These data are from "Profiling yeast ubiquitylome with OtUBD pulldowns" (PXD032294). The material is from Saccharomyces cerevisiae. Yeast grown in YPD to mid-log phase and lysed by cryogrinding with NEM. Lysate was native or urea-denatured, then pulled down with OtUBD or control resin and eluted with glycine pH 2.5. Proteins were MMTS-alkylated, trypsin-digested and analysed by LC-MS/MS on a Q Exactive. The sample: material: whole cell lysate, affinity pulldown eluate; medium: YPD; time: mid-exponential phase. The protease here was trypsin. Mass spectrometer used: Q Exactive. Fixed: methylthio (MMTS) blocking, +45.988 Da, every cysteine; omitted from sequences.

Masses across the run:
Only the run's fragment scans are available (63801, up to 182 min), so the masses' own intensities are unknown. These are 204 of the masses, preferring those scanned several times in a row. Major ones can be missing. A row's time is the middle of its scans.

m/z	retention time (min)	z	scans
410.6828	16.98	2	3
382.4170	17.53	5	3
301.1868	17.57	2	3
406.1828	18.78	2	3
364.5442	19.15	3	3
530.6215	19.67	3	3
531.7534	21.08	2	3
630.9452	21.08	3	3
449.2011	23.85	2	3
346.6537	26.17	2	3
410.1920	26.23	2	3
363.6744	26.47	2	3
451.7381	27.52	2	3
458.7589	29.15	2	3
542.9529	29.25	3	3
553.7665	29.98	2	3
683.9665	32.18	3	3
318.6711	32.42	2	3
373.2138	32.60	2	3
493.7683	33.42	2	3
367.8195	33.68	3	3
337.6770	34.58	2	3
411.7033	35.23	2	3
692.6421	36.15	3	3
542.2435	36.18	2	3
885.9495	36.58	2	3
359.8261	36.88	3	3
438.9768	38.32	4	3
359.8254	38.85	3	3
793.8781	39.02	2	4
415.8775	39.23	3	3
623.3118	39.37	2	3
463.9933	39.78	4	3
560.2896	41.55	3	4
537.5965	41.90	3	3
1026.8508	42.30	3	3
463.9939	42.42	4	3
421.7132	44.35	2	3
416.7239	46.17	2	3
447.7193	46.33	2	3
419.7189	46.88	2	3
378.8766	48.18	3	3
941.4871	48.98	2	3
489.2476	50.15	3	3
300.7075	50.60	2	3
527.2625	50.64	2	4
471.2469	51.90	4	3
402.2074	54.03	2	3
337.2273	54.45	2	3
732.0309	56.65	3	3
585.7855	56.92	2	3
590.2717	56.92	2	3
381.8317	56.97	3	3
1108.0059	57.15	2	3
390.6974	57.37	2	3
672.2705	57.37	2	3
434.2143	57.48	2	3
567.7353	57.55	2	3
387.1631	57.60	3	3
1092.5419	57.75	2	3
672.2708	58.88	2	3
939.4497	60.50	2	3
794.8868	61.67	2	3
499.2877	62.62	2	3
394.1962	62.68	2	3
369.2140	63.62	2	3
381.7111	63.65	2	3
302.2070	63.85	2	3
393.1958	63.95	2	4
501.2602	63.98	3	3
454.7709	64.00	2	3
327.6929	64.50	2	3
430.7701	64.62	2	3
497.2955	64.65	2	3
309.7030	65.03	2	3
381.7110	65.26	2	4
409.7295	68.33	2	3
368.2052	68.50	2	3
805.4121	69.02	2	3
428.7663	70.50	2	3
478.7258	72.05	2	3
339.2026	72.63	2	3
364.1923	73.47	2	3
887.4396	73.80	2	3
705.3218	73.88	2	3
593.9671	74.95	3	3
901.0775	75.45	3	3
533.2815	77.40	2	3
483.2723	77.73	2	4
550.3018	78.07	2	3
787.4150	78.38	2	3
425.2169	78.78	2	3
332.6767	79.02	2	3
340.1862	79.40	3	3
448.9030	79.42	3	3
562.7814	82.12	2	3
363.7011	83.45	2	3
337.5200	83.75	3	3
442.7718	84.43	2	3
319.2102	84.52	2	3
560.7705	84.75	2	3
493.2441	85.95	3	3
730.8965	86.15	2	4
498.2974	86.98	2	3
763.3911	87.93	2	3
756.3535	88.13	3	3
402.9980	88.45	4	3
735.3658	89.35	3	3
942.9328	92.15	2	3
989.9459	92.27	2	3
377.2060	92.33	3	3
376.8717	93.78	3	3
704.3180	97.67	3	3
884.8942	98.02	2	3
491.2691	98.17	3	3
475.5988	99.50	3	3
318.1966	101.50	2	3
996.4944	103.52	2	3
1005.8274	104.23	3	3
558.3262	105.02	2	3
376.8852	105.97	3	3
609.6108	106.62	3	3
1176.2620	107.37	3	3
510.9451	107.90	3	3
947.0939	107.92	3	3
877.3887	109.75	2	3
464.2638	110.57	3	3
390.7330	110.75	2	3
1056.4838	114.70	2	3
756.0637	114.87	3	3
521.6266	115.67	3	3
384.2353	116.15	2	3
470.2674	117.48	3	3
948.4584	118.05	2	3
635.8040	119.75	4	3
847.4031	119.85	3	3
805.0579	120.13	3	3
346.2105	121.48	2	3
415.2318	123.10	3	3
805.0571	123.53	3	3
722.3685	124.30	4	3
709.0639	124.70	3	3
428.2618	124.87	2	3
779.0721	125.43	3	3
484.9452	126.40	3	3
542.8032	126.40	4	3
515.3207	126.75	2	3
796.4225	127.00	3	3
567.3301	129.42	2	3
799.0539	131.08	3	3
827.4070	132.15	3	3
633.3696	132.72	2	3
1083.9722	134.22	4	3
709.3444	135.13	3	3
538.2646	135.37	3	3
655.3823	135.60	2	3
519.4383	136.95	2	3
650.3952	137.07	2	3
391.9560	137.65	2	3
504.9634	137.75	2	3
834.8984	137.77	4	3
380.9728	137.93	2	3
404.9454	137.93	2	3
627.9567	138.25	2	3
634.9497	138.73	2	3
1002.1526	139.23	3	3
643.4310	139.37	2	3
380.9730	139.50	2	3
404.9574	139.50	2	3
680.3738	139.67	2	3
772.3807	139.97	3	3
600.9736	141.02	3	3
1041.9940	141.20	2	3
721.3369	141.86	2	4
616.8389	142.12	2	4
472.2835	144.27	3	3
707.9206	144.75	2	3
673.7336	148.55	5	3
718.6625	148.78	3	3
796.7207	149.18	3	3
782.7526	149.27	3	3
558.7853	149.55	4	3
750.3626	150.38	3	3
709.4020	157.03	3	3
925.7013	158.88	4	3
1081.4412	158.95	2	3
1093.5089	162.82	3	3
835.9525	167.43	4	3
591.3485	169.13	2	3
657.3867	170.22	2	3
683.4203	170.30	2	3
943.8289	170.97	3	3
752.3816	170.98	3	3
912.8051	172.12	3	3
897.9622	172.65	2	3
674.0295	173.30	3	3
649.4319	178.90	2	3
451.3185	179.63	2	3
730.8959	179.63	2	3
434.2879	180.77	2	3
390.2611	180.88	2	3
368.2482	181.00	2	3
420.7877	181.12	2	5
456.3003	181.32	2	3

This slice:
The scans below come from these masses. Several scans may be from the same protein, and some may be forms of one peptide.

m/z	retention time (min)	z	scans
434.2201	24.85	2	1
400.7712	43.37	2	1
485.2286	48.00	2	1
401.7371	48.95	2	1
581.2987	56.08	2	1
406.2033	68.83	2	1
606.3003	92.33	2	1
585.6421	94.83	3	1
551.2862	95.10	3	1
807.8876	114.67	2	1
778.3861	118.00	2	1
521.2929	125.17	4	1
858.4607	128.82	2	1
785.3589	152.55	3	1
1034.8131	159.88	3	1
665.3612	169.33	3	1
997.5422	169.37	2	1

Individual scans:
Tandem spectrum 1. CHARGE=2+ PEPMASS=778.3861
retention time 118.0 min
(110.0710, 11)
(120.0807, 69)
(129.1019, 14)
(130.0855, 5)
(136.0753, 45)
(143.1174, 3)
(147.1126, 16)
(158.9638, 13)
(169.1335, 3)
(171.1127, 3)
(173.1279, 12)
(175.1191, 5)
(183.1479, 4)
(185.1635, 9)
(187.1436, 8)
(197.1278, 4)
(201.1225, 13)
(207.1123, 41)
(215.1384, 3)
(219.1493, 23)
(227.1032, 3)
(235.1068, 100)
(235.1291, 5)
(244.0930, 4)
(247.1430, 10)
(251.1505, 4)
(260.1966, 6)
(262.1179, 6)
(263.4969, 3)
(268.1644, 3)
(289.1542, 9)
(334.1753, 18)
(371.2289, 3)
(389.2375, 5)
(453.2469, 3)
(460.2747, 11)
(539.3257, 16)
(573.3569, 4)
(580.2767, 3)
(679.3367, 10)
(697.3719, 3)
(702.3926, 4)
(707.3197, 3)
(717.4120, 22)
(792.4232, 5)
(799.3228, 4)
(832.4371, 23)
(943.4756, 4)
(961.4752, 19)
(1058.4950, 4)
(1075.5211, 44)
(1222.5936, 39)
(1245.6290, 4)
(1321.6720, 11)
Best hit: YAVFNEDGSLAELK
Certainty: confident, 99%
Peak labels: y(1) 147.1126; y(2) 260.1966; y(3) 389.2375; y(4) 460.2747; y(5) 573.3569; y(7) 717.4120; y(8) 832.4371; y(9) 961.4752; y(10) 1075.5211; y(11) 1222.5936; b(2) 235.1068; b(3) 334.1753; y(1)-H2O 129.1019; y(1)-NH3 130.0855; y(3)-H2O 371.2289; y(9)-H2O 943.4756; y(10)-NH3 1058.4950; a(2) 207.1123; int. AV-CO 143.1174; int. AV 171.1127; int. SL-CO 173.1279; int. SL 201.1225; int. VF-CO 219.1493; int. NE 244.0930; int. VF 247.1430; int. FN 262.1179; imm(F) 120.0807; imm(Y) 136.0753

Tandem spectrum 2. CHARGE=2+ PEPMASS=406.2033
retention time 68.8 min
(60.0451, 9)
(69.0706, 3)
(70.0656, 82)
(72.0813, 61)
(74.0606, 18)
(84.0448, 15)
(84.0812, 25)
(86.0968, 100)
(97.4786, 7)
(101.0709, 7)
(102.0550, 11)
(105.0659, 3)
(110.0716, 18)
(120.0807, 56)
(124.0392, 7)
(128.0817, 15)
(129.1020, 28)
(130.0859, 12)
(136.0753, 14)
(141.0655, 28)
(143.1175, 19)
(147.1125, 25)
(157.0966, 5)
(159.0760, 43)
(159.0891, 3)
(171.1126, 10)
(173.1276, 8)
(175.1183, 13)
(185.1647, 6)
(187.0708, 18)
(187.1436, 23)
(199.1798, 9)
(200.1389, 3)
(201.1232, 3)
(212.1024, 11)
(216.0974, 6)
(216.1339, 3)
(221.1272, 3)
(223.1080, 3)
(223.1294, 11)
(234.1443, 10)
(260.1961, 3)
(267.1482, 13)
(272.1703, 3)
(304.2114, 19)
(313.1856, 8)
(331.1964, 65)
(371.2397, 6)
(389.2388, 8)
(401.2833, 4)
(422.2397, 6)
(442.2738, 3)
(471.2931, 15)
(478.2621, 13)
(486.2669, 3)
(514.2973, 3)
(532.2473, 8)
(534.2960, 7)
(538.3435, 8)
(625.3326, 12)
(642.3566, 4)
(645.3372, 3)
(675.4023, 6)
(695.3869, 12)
Best hit: GEFFPSK
Certainty: confident, 99%
Peak labels: y(1) 147.1125; y(2) 234.1443; y(3) 331.1964; y(4) 478.2621; y(5) 625.3326; b(2) 187.0708; y(1)-H2O 129.1020; y(1)-NH3 130.0859; y(2)-H2O 216.1339; y(3)-H2O 313.1856; a(2) 159.0760; imm(S) 60.0451; imm(P) 70.0656; imm(E-H2O) 84.0448; imm(K-NH3) 84.0812; imm(E) 102.0550; imm(F) 120.0807

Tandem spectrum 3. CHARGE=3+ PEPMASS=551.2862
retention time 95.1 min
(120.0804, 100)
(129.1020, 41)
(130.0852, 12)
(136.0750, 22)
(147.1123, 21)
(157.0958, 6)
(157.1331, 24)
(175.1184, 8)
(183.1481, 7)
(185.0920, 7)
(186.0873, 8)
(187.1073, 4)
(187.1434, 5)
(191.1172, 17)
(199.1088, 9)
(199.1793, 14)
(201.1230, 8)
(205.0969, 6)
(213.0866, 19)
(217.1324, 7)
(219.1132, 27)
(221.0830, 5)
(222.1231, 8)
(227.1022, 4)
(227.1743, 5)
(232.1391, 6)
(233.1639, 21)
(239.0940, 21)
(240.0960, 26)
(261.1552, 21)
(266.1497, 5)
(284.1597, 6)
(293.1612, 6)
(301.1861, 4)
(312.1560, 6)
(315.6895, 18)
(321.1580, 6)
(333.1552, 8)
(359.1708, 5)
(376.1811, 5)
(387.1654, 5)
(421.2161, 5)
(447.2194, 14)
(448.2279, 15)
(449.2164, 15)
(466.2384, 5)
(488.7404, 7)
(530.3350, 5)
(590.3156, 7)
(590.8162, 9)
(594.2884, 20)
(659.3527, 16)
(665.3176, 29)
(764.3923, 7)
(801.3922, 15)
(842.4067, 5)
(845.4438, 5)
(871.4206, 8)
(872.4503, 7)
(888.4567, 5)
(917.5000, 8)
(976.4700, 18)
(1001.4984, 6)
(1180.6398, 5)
Best hit: QTVHPIPDVAFADGGK
Certainty: confident, 99%
Peak labels: y(1) 147.1123; y(3) 261.1552; y(4) 376.1811; y(5) 447.2194; y(6) 594.2884; y(7) 665.3176; y(8) 764.3923; y(10) 976.4700; y(10)(2+) 488.7404; b(4) 466.2384; b(8) 888.4567; y(1)-H2O 129.1020; y(1)-NH3 130.0852; y(2)-NH3 187.1073; b(2)-NH3 213.0866; b(3)-NH3 312.1560; b(4)-H2O 448.2279; b(4)-NH3 449.2164; b(6)-NH3 659.3527; b(8)-NH3 871.4206; a(3) 301.1861; int. AF-CO 191.1172; int. TV 201.1230; int. AF 219.1132; imm(F) 120.0804

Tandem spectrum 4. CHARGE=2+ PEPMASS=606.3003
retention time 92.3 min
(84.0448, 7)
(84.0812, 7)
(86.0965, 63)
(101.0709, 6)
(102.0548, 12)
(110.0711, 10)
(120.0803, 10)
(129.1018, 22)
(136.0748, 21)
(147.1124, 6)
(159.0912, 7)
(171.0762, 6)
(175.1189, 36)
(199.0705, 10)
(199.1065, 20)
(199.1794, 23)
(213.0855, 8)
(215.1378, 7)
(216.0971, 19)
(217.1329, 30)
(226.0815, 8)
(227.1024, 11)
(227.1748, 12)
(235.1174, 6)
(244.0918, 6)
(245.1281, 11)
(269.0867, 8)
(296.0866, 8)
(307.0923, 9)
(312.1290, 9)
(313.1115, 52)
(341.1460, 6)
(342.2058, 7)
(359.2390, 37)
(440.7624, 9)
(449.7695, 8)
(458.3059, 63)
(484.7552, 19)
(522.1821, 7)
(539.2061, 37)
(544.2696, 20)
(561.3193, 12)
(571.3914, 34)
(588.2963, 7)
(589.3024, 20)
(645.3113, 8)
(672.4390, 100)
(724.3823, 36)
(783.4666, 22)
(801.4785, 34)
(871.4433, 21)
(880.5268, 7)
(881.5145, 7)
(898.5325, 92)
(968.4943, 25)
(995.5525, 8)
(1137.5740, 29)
Best hit: ENPFYVDTVK
Certainty: confident, 99%
Peak labels: y(1) 147.1124; y(5) 561.3193; y(6) 724.3823; y(7) 871.4433; y(8) 968.4943; y(8)(2+) 484.7552; b(2) 244.0918; b(3) 341.1460; y(1)-H2O 129.1018; b(2)-H2O 226.0815; a(1) 102.0548; a(2) 216.0971; imm(E-H2O) 84.0448; imm(K-NH3) 84.0812; imm(F) 120.0803; imm(Y) 136.0748

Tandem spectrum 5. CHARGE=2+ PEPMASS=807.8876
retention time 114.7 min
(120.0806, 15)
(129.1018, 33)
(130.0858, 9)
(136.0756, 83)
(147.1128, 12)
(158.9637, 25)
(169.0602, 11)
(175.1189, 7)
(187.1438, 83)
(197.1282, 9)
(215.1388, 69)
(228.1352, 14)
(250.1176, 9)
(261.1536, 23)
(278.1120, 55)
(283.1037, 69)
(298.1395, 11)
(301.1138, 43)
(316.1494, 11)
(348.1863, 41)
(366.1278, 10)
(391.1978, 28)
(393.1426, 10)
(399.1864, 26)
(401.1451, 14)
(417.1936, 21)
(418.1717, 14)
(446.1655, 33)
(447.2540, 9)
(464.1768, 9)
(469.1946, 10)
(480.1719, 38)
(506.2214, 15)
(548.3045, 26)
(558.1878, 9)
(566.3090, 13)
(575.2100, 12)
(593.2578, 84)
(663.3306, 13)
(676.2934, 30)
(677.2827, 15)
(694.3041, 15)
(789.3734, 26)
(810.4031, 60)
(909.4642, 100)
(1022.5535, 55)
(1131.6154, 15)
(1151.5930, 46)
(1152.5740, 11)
Best hit: EGNYEIVFDTVSNK
Certainty: confident, 99%
Peak labels: y(1) 147.1128; y(2) 261.1536; y(3) 348.1863; y(4) 447.2540; y(5) 548.3045; y(6) 663.3306; y(7) 810.4031; y(8) 909.4642; y(9) 1022.5535; y(10) 1151.5930; b(3) 301.1138; b(4) 464.1768; y(1)-H2O 129.1018; y(1)-NH3 130.0858; b(2)-H2O 169.0602; b(3)-H2O 283.1037; b(4)-H2O 446.1655; b(5)-H2O 575.2100; int. NY-CO 250.1176; int. NY 278.1120; int. DTV-H2O 298.1395; int. DTV 316.1494; imm(F) 120.0806; imm(Y) 136.0756

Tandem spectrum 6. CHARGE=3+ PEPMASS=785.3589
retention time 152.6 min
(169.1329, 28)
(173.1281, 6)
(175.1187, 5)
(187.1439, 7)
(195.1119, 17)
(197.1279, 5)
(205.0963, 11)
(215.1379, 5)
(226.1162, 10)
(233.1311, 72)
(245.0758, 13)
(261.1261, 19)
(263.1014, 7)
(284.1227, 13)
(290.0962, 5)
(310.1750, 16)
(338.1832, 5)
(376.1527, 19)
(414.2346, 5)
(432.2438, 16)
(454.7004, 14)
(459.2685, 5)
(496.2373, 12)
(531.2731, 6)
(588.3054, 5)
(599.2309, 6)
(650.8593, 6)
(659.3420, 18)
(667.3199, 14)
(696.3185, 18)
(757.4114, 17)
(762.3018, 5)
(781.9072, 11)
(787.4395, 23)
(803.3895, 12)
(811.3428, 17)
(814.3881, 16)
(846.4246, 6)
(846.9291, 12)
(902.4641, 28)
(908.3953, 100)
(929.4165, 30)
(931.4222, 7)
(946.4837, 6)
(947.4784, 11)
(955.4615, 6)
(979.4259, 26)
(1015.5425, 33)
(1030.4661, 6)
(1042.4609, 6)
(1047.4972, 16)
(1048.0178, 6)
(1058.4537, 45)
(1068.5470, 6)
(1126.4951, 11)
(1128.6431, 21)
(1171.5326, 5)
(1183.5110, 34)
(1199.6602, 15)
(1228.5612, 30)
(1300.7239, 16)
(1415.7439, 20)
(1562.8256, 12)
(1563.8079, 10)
Best hit: IHGLDMFDEIGFAPDAEGEYK
Certainty: confident, 99%
Peak labels: y(2) 310.1750; y(4) 496.2373; y(6) 696.3185; y(7) 811.3428; y(8) 908.3953; y(8)(2+) 454.7004; y(9) 979.4259; y(10) 1126.4951; y(11) 1183.5110; b(6) 667.3199; b(7) 814.3881; b(8) 929.4165; b(9) 1058.4537; b(10) 1171.5326; b(11) 1228.5612; a(9) 1030.4661; int. APD 284.1227; int. PDAEGE 599.2309

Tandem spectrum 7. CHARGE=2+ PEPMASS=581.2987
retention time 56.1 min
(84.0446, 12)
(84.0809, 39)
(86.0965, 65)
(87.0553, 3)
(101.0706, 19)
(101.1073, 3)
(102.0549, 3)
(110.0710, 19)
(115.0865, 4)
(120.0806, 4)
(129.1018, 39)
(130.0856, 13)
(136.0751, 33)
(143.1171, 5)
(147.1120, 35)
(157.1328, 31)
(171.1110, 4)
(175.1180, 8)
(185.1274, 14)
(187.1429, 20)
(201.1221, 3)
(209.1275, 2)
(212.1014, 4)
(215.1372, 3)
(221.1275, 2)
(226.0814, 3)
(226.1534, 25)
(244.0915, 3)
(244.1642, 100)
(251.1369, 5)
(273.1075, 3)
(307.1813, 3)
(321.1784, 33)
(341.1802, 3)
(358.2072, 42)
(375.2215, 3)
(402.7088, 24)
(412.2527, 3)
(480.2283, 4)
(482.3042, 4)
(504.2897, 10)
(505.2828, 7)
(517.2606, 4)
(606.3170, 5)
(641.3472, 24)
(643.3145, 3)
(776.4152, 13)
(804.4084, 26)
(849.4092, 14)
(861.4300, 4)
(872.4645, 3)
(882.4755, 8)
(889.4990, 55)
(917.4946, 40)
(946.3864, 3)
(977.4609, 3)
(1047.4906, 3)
Best hit: ALQNETFPNK
Certainty: confident, 98%
Peak labels: y(1) 147.1120; y(3) 358.2072; y(4) 505.2828; y(5) 606.3170; y(7) 849.4092; y(8) 977.4609; b(2) 185.1274; y(1)-H2O 129.1018; y(1)-NH3 130.0856; y(3)-NH3 341.1802; y(8)-H2O(2+) 480.2283; a(2) 157.1328; imm(E-H2O) 84.0446; imm(K-NH3) 84.0809; imm(L/I) 86.0965; imm(N) 87.0553; imm(Q) 101.0706; imm(K) 101.1073; imm(E) 102.0549; imm(F) 120.0806

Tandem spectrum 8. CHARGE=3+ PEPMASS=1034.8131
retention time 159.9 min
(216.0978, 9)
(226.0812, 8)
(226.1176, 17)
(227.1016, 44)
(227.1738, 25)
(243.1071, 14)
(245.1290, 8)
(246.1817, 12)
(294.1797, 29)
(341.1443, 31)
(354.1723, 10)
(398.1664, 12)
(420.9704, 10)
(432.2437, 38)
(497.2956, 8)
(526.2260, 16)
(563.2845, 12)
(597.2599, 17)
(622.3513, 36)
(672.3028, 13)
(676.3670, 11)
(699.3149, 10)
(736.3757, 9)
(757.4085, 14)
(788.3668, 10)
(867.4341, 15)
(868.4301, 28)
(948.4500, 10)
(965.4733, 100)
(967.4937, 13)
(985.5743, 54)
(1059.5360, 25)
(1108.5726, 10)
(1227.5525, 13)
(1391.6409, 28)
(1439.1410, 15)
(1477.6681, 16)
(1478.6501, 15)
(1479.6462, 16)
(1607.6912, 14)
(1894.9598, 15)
Best hit: ILPENTAM(ox)FNPLHESYCLPMDTNLFK via the M+2 peak
Certainty: tentative, 50%
Other possibilities: ILPEN(deam)TAM(ox)FNPLHESYCLPMDTNLFK via the M+1 peak, doubtful, 25%; ILPENTAM(ox)FN(deam)PLHESYCLPMDTNLFK via the M+1 peak, doubtful, 15%
The 1 Da shift has two readings: isotope or deamidation.
Peak labels for the first candidate: y(2) 294.1797; y(5) 622.3513; y(7) 868.4301; y(8) 965.4733; y(10) 1227.5525; y(12) 1477.6681; b(2) 227.1738; y(8)-NH3 948.4500; int. PEN 341.1443; int. PMDTNL 672.3028

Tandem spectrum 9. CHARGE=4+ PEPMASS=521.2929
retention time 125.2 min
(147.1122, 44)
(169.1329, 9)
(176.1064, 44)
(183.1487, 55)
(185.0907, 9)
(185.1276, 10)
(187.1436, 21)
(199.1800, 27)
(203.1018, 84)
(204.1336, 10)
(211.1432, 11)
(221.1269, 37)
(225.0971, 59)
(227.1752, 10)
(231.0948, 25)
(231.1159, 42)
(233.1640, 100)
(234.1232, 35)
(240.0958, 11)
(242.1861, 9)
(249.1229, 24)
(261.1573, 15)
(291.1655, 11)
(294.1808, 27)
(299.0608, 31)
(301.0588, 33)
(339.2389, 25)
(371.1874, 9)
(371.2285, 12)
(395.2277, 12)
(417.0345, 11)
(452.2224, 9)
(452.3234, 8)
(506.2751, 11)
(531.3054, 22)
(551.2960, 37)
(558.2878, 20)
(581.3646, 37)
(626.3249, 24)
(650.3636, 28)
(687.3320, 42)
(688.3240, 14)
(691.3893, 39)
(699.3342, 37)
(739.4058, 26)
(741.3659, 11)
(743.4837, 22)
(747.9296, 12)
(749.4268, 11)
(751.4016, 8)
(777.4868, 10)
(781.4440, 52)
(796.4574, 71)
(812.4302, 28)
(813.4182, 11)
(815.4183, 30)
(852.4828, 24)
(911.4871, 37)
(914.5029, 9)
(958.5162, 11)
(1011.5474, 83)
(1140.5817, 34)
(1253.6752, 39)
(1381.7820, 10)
Best hit: LFTEPIKLEPVKEYTFK
Certainty: confident, 99%
Peak labels: y(1) 147.1122; y(2) 294.1808; y(3) 395.2277; y(4) 558.2878; y(5) 687.3320; y(6) 815.4183; y(7) 914.5029; y(8) 1011.5474; y(8)(2+) 506.2751; y(9) 1140.5817; y(10) 1253.6752; y(11) 1381.7820; y(11)(2+) 691.3893; y(12)(2+) 747.9296; y(13)(2+) 796.4574; y(13)(3+) 531.3054; y(15)(2+) 911.4871; b(2) 261.1573; y(12)-NH3(2+) 739.4058; a(2) 233.1640; int. PI-CO 183.1487; int. TE-CO 203.1018; int. PI 211.1432; int. FT-CO 221.1269; int. TE 231.0948; int. IK 242.1861; int. FT 249.1229; int. PIK 339.2389; int. KLE 371.2285; int. PIKL 452.3234; int. PIKLE 581.3646

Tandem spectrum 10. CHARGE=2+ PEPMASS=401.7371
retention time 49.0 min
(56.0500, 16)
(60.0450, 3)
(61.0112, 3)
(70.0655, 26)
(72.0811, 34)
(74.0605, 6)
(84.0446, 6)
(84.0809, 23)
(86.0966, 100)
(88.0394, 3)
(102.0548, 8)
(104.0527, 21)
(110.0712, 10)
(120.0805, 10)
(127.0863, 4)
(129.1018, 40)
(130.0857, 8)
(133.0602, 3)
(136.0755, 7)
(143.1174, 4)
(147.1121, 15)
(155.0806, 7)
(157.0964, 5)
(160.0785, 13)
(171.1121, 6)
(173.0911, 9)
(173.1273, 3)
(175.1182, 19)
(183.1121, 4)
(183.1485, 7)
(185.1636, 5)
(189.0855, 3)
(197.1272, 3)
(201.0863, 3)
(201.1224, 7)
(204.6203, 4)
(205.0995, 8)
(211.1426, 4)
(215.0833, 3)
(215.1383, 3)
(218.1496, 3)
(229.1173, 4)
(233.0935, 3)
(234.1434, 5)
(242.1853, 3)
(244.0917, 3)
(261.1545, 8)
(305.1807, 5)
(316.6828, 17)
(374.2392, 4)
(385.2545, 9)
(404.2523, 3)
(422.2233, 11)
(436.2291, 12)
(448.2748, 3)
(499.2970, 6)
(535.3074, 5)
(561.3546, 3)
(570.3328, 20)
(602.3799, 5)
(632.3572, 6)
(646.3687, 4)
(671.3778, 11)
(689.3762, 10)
Best hit: LGPISTSK
Certainty: confident, 99%
Peak labels: y(1) 147.1121; y(2) 234.1434; y(4) 422.2233; y(5) 535.3074; y(6) 632.3572; y(6)(2+) 316.6828; y(7) 689.3762; b(2) 171.1121; y(1)-H2O 129.1018; y(1)-NH3 130.0857; a(2) 143.1174; imm(S) 60.0450; imm(P) 70.0655; imm(T) 74.0605; imm(K-NH3) 84.0809; imm(L/I) 86.0966

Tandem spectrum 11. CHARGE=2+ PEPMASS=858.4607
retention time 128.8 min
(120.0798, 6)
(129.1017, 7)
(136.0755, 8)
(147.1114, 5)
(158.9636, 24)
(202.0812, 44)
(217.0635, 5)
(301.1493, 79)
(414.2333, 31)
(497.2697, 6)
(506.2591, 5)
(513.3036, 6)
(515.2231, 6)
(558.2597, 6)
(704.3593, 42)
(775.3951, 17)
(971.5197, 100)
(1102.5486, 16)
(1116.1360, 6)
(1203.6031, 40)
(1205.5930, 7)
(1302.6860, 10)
Best hit: SNVLVTMPVAPTMEVK
Certainty: confident, 99%
Peak labels: y(1) 147.1114; y(4) 506.2591; y(6) 704.3593; y(7) 775.3951; y(9) 971.5197; y(10) 1102.5486; y(11) 1203.6031; y(12) 1302.6860; b(2) 202.0812; b(3) 301.1493; b(4) 414.2333; b(5) 513.3036; y(1)-H2O 129.1017; int. PTMEV 558.2597

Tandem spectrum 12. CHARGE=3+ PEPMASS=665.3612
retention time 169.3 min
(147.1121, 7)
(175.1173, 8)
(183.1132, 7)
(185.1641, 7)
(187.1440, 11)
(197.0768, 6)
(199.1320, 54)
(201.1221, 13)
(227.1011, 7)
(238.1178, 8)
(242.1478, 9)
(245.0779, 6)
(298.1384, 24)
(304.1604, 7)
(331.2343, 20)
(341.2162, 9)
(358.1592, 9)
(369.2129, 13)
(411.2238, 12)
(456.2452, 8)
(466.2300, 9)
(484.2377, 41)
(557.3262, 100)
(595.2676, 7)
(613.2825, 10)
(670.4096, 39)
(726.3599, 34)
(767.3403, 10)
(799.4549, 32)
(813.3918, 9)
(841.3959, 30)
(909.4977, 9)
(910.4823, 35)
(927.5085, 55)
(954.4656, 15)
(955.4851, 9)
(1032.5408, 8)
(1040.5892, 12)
Best hit: IDPSAIDELLQELPEALK
Certainty: confident, 99%
Peak labels: y(1) 147.1121; y(3) 331.2343; y(5) 557.3262; y(6) 670.4096; y(7) 799.4549; y(8) 927.5085; y(9) 1040.5892; b(5) 484.2377; b(8) 841.3959; b(9) 954.4656; y(8)-H2O 909.4977; y(8)-NH3 910.4823; b(5)-H2O 466.2300; a(2) 201.1221; a(5) 456.2452; a(8) 813.3918; int. PE 227.1011; int. LQ 242.1478; int. DE 245.0779; int. PEA 298.1384; int. IDE 358.1592; int. PSAI 369.2129; int. LPEA 411.2238; int. PSAIDE 613.2825

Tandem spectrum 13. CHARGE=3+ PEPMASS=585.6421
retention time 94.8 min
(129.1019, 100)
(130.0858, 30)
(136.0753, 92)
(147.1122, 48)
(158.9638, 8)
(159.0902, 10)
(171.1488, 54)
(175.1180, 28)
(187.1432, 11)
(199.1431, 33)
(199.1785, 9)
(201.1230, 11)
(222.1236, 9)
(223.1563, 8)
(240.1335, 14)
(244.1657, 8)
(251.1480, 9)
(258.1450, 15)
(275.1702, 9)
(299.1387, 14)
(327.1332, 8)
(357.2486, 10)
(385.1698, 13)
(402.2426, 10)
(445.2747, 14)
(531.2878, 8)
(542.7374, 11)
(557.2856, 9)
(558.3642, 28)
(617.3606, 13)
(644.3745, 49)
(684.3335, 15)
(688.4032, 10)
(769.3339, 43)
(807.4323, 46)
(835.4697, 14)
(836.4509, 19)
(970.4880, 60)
Best hit: KEDLTMDNHLLGLQK
Certainty: confident, 99%
Peak labels: y(1) 147.1122; y(2) 275.1702; y(4) 445.2747; y(5) 558.3642; b(2) 258.1450; b(9)(2+) 542.7374; b(12)(2+) 684.3335; y(1)-H2O 129.1019; y(1)-NH3 130.0858; b(2)-H2O 240.1335

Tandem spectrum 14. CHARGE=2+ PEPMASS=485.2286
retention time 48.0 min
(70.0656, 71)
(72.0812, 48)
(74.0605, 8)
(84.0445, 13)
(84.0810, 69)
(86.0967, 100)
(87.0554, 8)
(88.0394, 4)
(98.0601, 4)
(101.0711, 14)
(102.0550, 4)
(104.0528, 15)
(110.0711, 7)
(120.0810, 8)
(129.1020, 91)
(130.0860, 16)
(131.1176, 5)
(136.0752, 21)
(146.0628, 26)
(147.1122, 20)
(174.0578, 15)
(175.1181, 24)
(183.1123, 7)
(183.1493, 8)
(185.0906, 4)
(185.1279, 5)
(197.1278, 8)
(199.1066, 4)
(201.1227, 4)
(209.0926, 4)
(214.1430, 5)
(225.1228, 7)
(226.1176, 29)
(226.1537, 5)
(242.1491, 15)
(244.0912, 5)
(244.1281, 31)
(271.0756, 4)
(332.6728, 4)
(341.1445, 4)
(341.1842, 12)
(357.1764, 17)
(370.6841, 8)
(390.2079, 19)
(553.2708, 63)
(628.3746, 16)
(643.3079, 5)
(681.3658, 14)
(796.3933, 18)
Best hit: (ac)-MDKYTNR
Certainty: confident, 99%
Peak labels: y(1) 175.1181; y(3) 390.2079; y(4) 553.2708; y(5) 681.3658; y(5)(2+) 341.1842; y(6) 796.3933; b(1) 174.0578; b(5)(2+) 341.1445; y(5)-NH3(2+) 332.6728; b(2)-H2O 271.0756; a(1) 146.0628; imm(T) 74.0605; imm(K-NH3) 84.0810; imm(N) 87.0554; imm(D) 88.0394; imm(M) 104.0528; imm(Y) 136.0752

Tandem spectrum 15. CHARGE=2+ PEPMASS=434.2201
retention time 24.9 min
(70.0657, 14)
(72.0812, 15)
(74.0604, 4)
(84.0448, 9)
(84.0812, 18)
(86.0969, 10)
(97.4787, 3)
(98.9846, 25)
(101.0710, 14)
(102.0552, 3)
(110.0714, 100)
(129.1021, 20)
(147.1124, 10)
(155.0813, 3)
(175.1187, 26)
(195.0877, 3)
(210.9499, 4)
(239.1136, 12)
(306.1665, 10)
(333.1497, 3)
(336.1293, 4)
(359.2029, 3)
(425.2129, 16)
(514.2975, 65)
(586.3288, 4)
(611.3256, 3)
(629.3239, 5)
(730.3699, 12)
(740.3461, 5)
Best hit: HTDPIER
Certainty: confident, 98%
Peak labels: y(1) 175.1187; y(4) 514.2975; y(5) 629.3239; y(6) 730.3699; b(2) 239.1136; b(3)-H2O 336.1293; precursor-H2O(2+) 425.2129; imm(P) 70.0657; imm(T) 74.0604; imm(E-H2O) 84.0448; imm(L/I) 86.0969; imm(E) 102.0552; imm(H) 110.0714

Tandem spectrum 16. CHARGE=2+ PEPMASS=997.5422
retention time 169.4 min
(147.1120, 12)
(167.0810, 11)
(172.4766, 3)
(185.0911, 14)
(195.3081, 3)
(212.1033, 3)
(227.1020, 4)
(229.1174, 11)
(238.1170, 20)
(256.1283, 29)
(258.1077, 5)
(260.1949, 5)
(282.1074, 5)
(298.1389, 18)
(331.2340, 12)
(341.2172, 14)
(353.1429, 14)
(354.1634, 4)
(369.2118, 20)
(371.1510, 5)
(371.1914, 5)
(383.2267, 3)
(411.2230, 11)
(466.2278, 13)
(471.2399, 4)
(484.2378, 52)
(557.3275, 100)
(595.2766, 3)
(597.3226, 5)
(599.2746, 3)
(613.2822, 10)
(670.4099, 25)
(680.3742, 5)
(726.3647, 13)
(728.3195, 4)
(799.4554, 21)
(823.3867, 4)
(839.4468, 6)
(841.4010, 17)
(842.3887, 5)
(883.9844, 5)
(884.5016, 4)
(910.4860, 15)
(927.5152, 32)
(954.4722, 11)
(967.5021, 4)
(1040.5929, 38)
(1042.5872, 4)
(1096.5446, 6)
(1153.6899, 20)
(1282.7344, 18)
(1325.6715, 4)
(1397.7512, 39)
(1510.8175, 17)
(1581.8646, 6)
The same neutral mass as scan 12, at another charge and at about the same time. The peaks in common include scan 12's b(9), y(1), y(3), y(5), y(6), y(7), y(8) and y(9).
Best hit: IDPSAIDELLQELPEALK
Certainty: confident, 99%
Peak labels: y(1) 147.1120; y(2) 260.1949; y(3) 331.2340; y(5) 557.3275; y(6) 670.4099; y(7) 799.4554; y(8) 927.5152; y(9) 1040.5929; y(10) 1153.6899; y(11) 1282.7344; y(12) 1397.7512; y(13) 1510.8175; y(14) 1581.8646; b(2) 229.1174; b(5) 484.2378; b(6) 597.3226; b(8) 841.4010; b(9) 954.4722; y(8)-NH3 910.4860; b(5)-H2O 466.2278; b(8)-H2O 823.3867; int. PS-H2O 167.0810; int. PS 185.0911; int. PE 227.1020; int. PSA-H2O 238.1170; int. PSA 256.1283; int. QE 258.1077; int. PEA 298.1389; int. PSAI 369.2118; int. LQE 371.1914; int. LPEA 411.2230; int. IDEL 471.2399; int. PSAIDE 613.2822

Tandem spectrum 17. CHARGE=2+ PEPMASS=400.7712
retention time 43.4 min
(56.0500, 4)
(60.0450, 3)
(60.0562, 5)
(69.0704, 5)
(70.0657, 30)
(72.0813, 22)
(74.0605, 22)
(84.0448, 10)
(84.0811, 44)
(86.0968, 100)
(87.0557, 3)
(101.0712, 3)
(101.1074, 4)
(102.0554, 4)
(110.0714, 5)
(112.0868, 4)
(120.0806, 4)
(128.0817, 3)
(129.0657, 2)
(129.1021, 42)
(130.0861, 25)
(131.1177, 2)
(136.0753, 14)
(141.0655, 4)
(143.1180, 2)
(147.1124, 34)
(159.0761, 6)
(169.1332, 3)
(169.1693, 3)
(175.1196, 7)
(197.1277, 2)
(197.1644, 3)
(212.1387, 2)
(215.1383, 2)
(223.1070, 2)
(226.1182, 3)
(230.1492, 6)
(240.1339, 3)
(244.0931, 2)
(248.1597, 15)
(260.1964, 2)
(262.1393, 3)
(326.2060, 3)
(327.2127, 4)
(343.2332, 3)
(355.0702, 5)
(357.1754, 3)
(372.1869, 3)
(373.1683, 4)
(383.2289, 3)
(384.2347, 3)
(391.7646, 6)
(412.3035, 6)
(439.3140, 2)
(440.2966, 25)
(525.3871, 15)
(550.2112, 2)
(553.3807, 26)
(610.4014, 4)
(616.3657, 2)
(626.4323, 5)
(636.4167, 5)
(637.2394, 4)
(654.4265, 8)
Best hit: RVAILTK
Certainty: fairly confident, 90%
Peak labels: y(1) 147.1124; y(2) 248.1597; b(3) 327.2127; b(4) 440.2966; b(5) 553.3807; b(6) 654.4265; y(1)-H2O 129.1021; y(1)-NH3 130.0861; y(2)-H2O 230.1492; y(3)-H2O 343.2332; b(4)-NH3(2+) 212.1387; b(6)-H2O 636.4167; a(4) 412.3035; a(5) 525.3871; a(6) 626.4323; precursor-H2O(2+) 391.7646; int. LT-H2O 197.1277; int. LT 215.1383; imm(V) 72.0813; imm(T) 74.0605; imm(K-NH3) 84.0811; imm(L/I) 86.0968; imm(K) 101.1074; imm(R-NH3) 112.0868

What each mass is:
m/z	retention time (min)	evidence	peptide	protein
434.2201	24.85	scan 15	HTDPIER	POL2
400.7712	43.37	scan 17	RVAILTK	HOL1
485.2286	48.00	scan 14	(ac)-MDKYTNR	HOL1
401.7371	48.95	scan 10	LGPISTSK	IRC8
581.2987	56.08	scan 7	ALQNETFPNK	POL2
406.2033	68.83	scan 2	GEFFPSK	POL2
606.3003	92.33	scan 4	ENPFYVDTVK	POL2
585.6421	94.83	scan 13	KEDLTMDNHLLGLQK	POL2
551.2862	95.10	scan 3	QTVHPIPDVAFADGGK	POM152
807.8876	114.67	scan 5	EGNYEIVFDTVSNK	POM152
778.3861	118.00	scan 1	YAVFNEDGSLAELK	POL2
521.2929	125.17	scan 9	LFTEPIKLEPVKEYTFK	POM152
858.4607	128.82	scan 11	SNVLVTMPVAPTMEVK	POM152
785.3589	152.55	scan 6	IHGLDMFDEIGFAPDAEGEYK	POL2
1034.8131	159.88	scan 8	ILPENTAM(ox)FNPLHESYCLPMDTNLFK via the M+2 peak (uncertain)	POM152
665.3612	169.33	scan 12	IDPSAIDELLQELPEALK	POL2
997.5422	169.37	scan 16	IDPSAIDELLQELPEALK	POL2

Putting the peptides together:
- Scans 1, 2, 4, 6, 7, 12, 13, 15 and 16: 8 peptides of DNA polymerase epsilon catalytic subunit A (POL2, P21951). These scans cover residues 172-186, 393-413, 535-541, 576-593, 687-693, 703-712, 766-775 and 969-982 of its 2222 residues.
- Scans 3, 5, 8, 9 and 11: 5 peptides of Nucleoporin POM152 (POM152, P39685). These scans cover residues 244-269, 605-620, 684-714 and 1029-1044 of its 1337 residues.
- Scans 14 and 17: 2 peptides of Protein HOL1 (HOL1, P53389). These scans cover residues 1-7 and 335-341 of its 586 residues.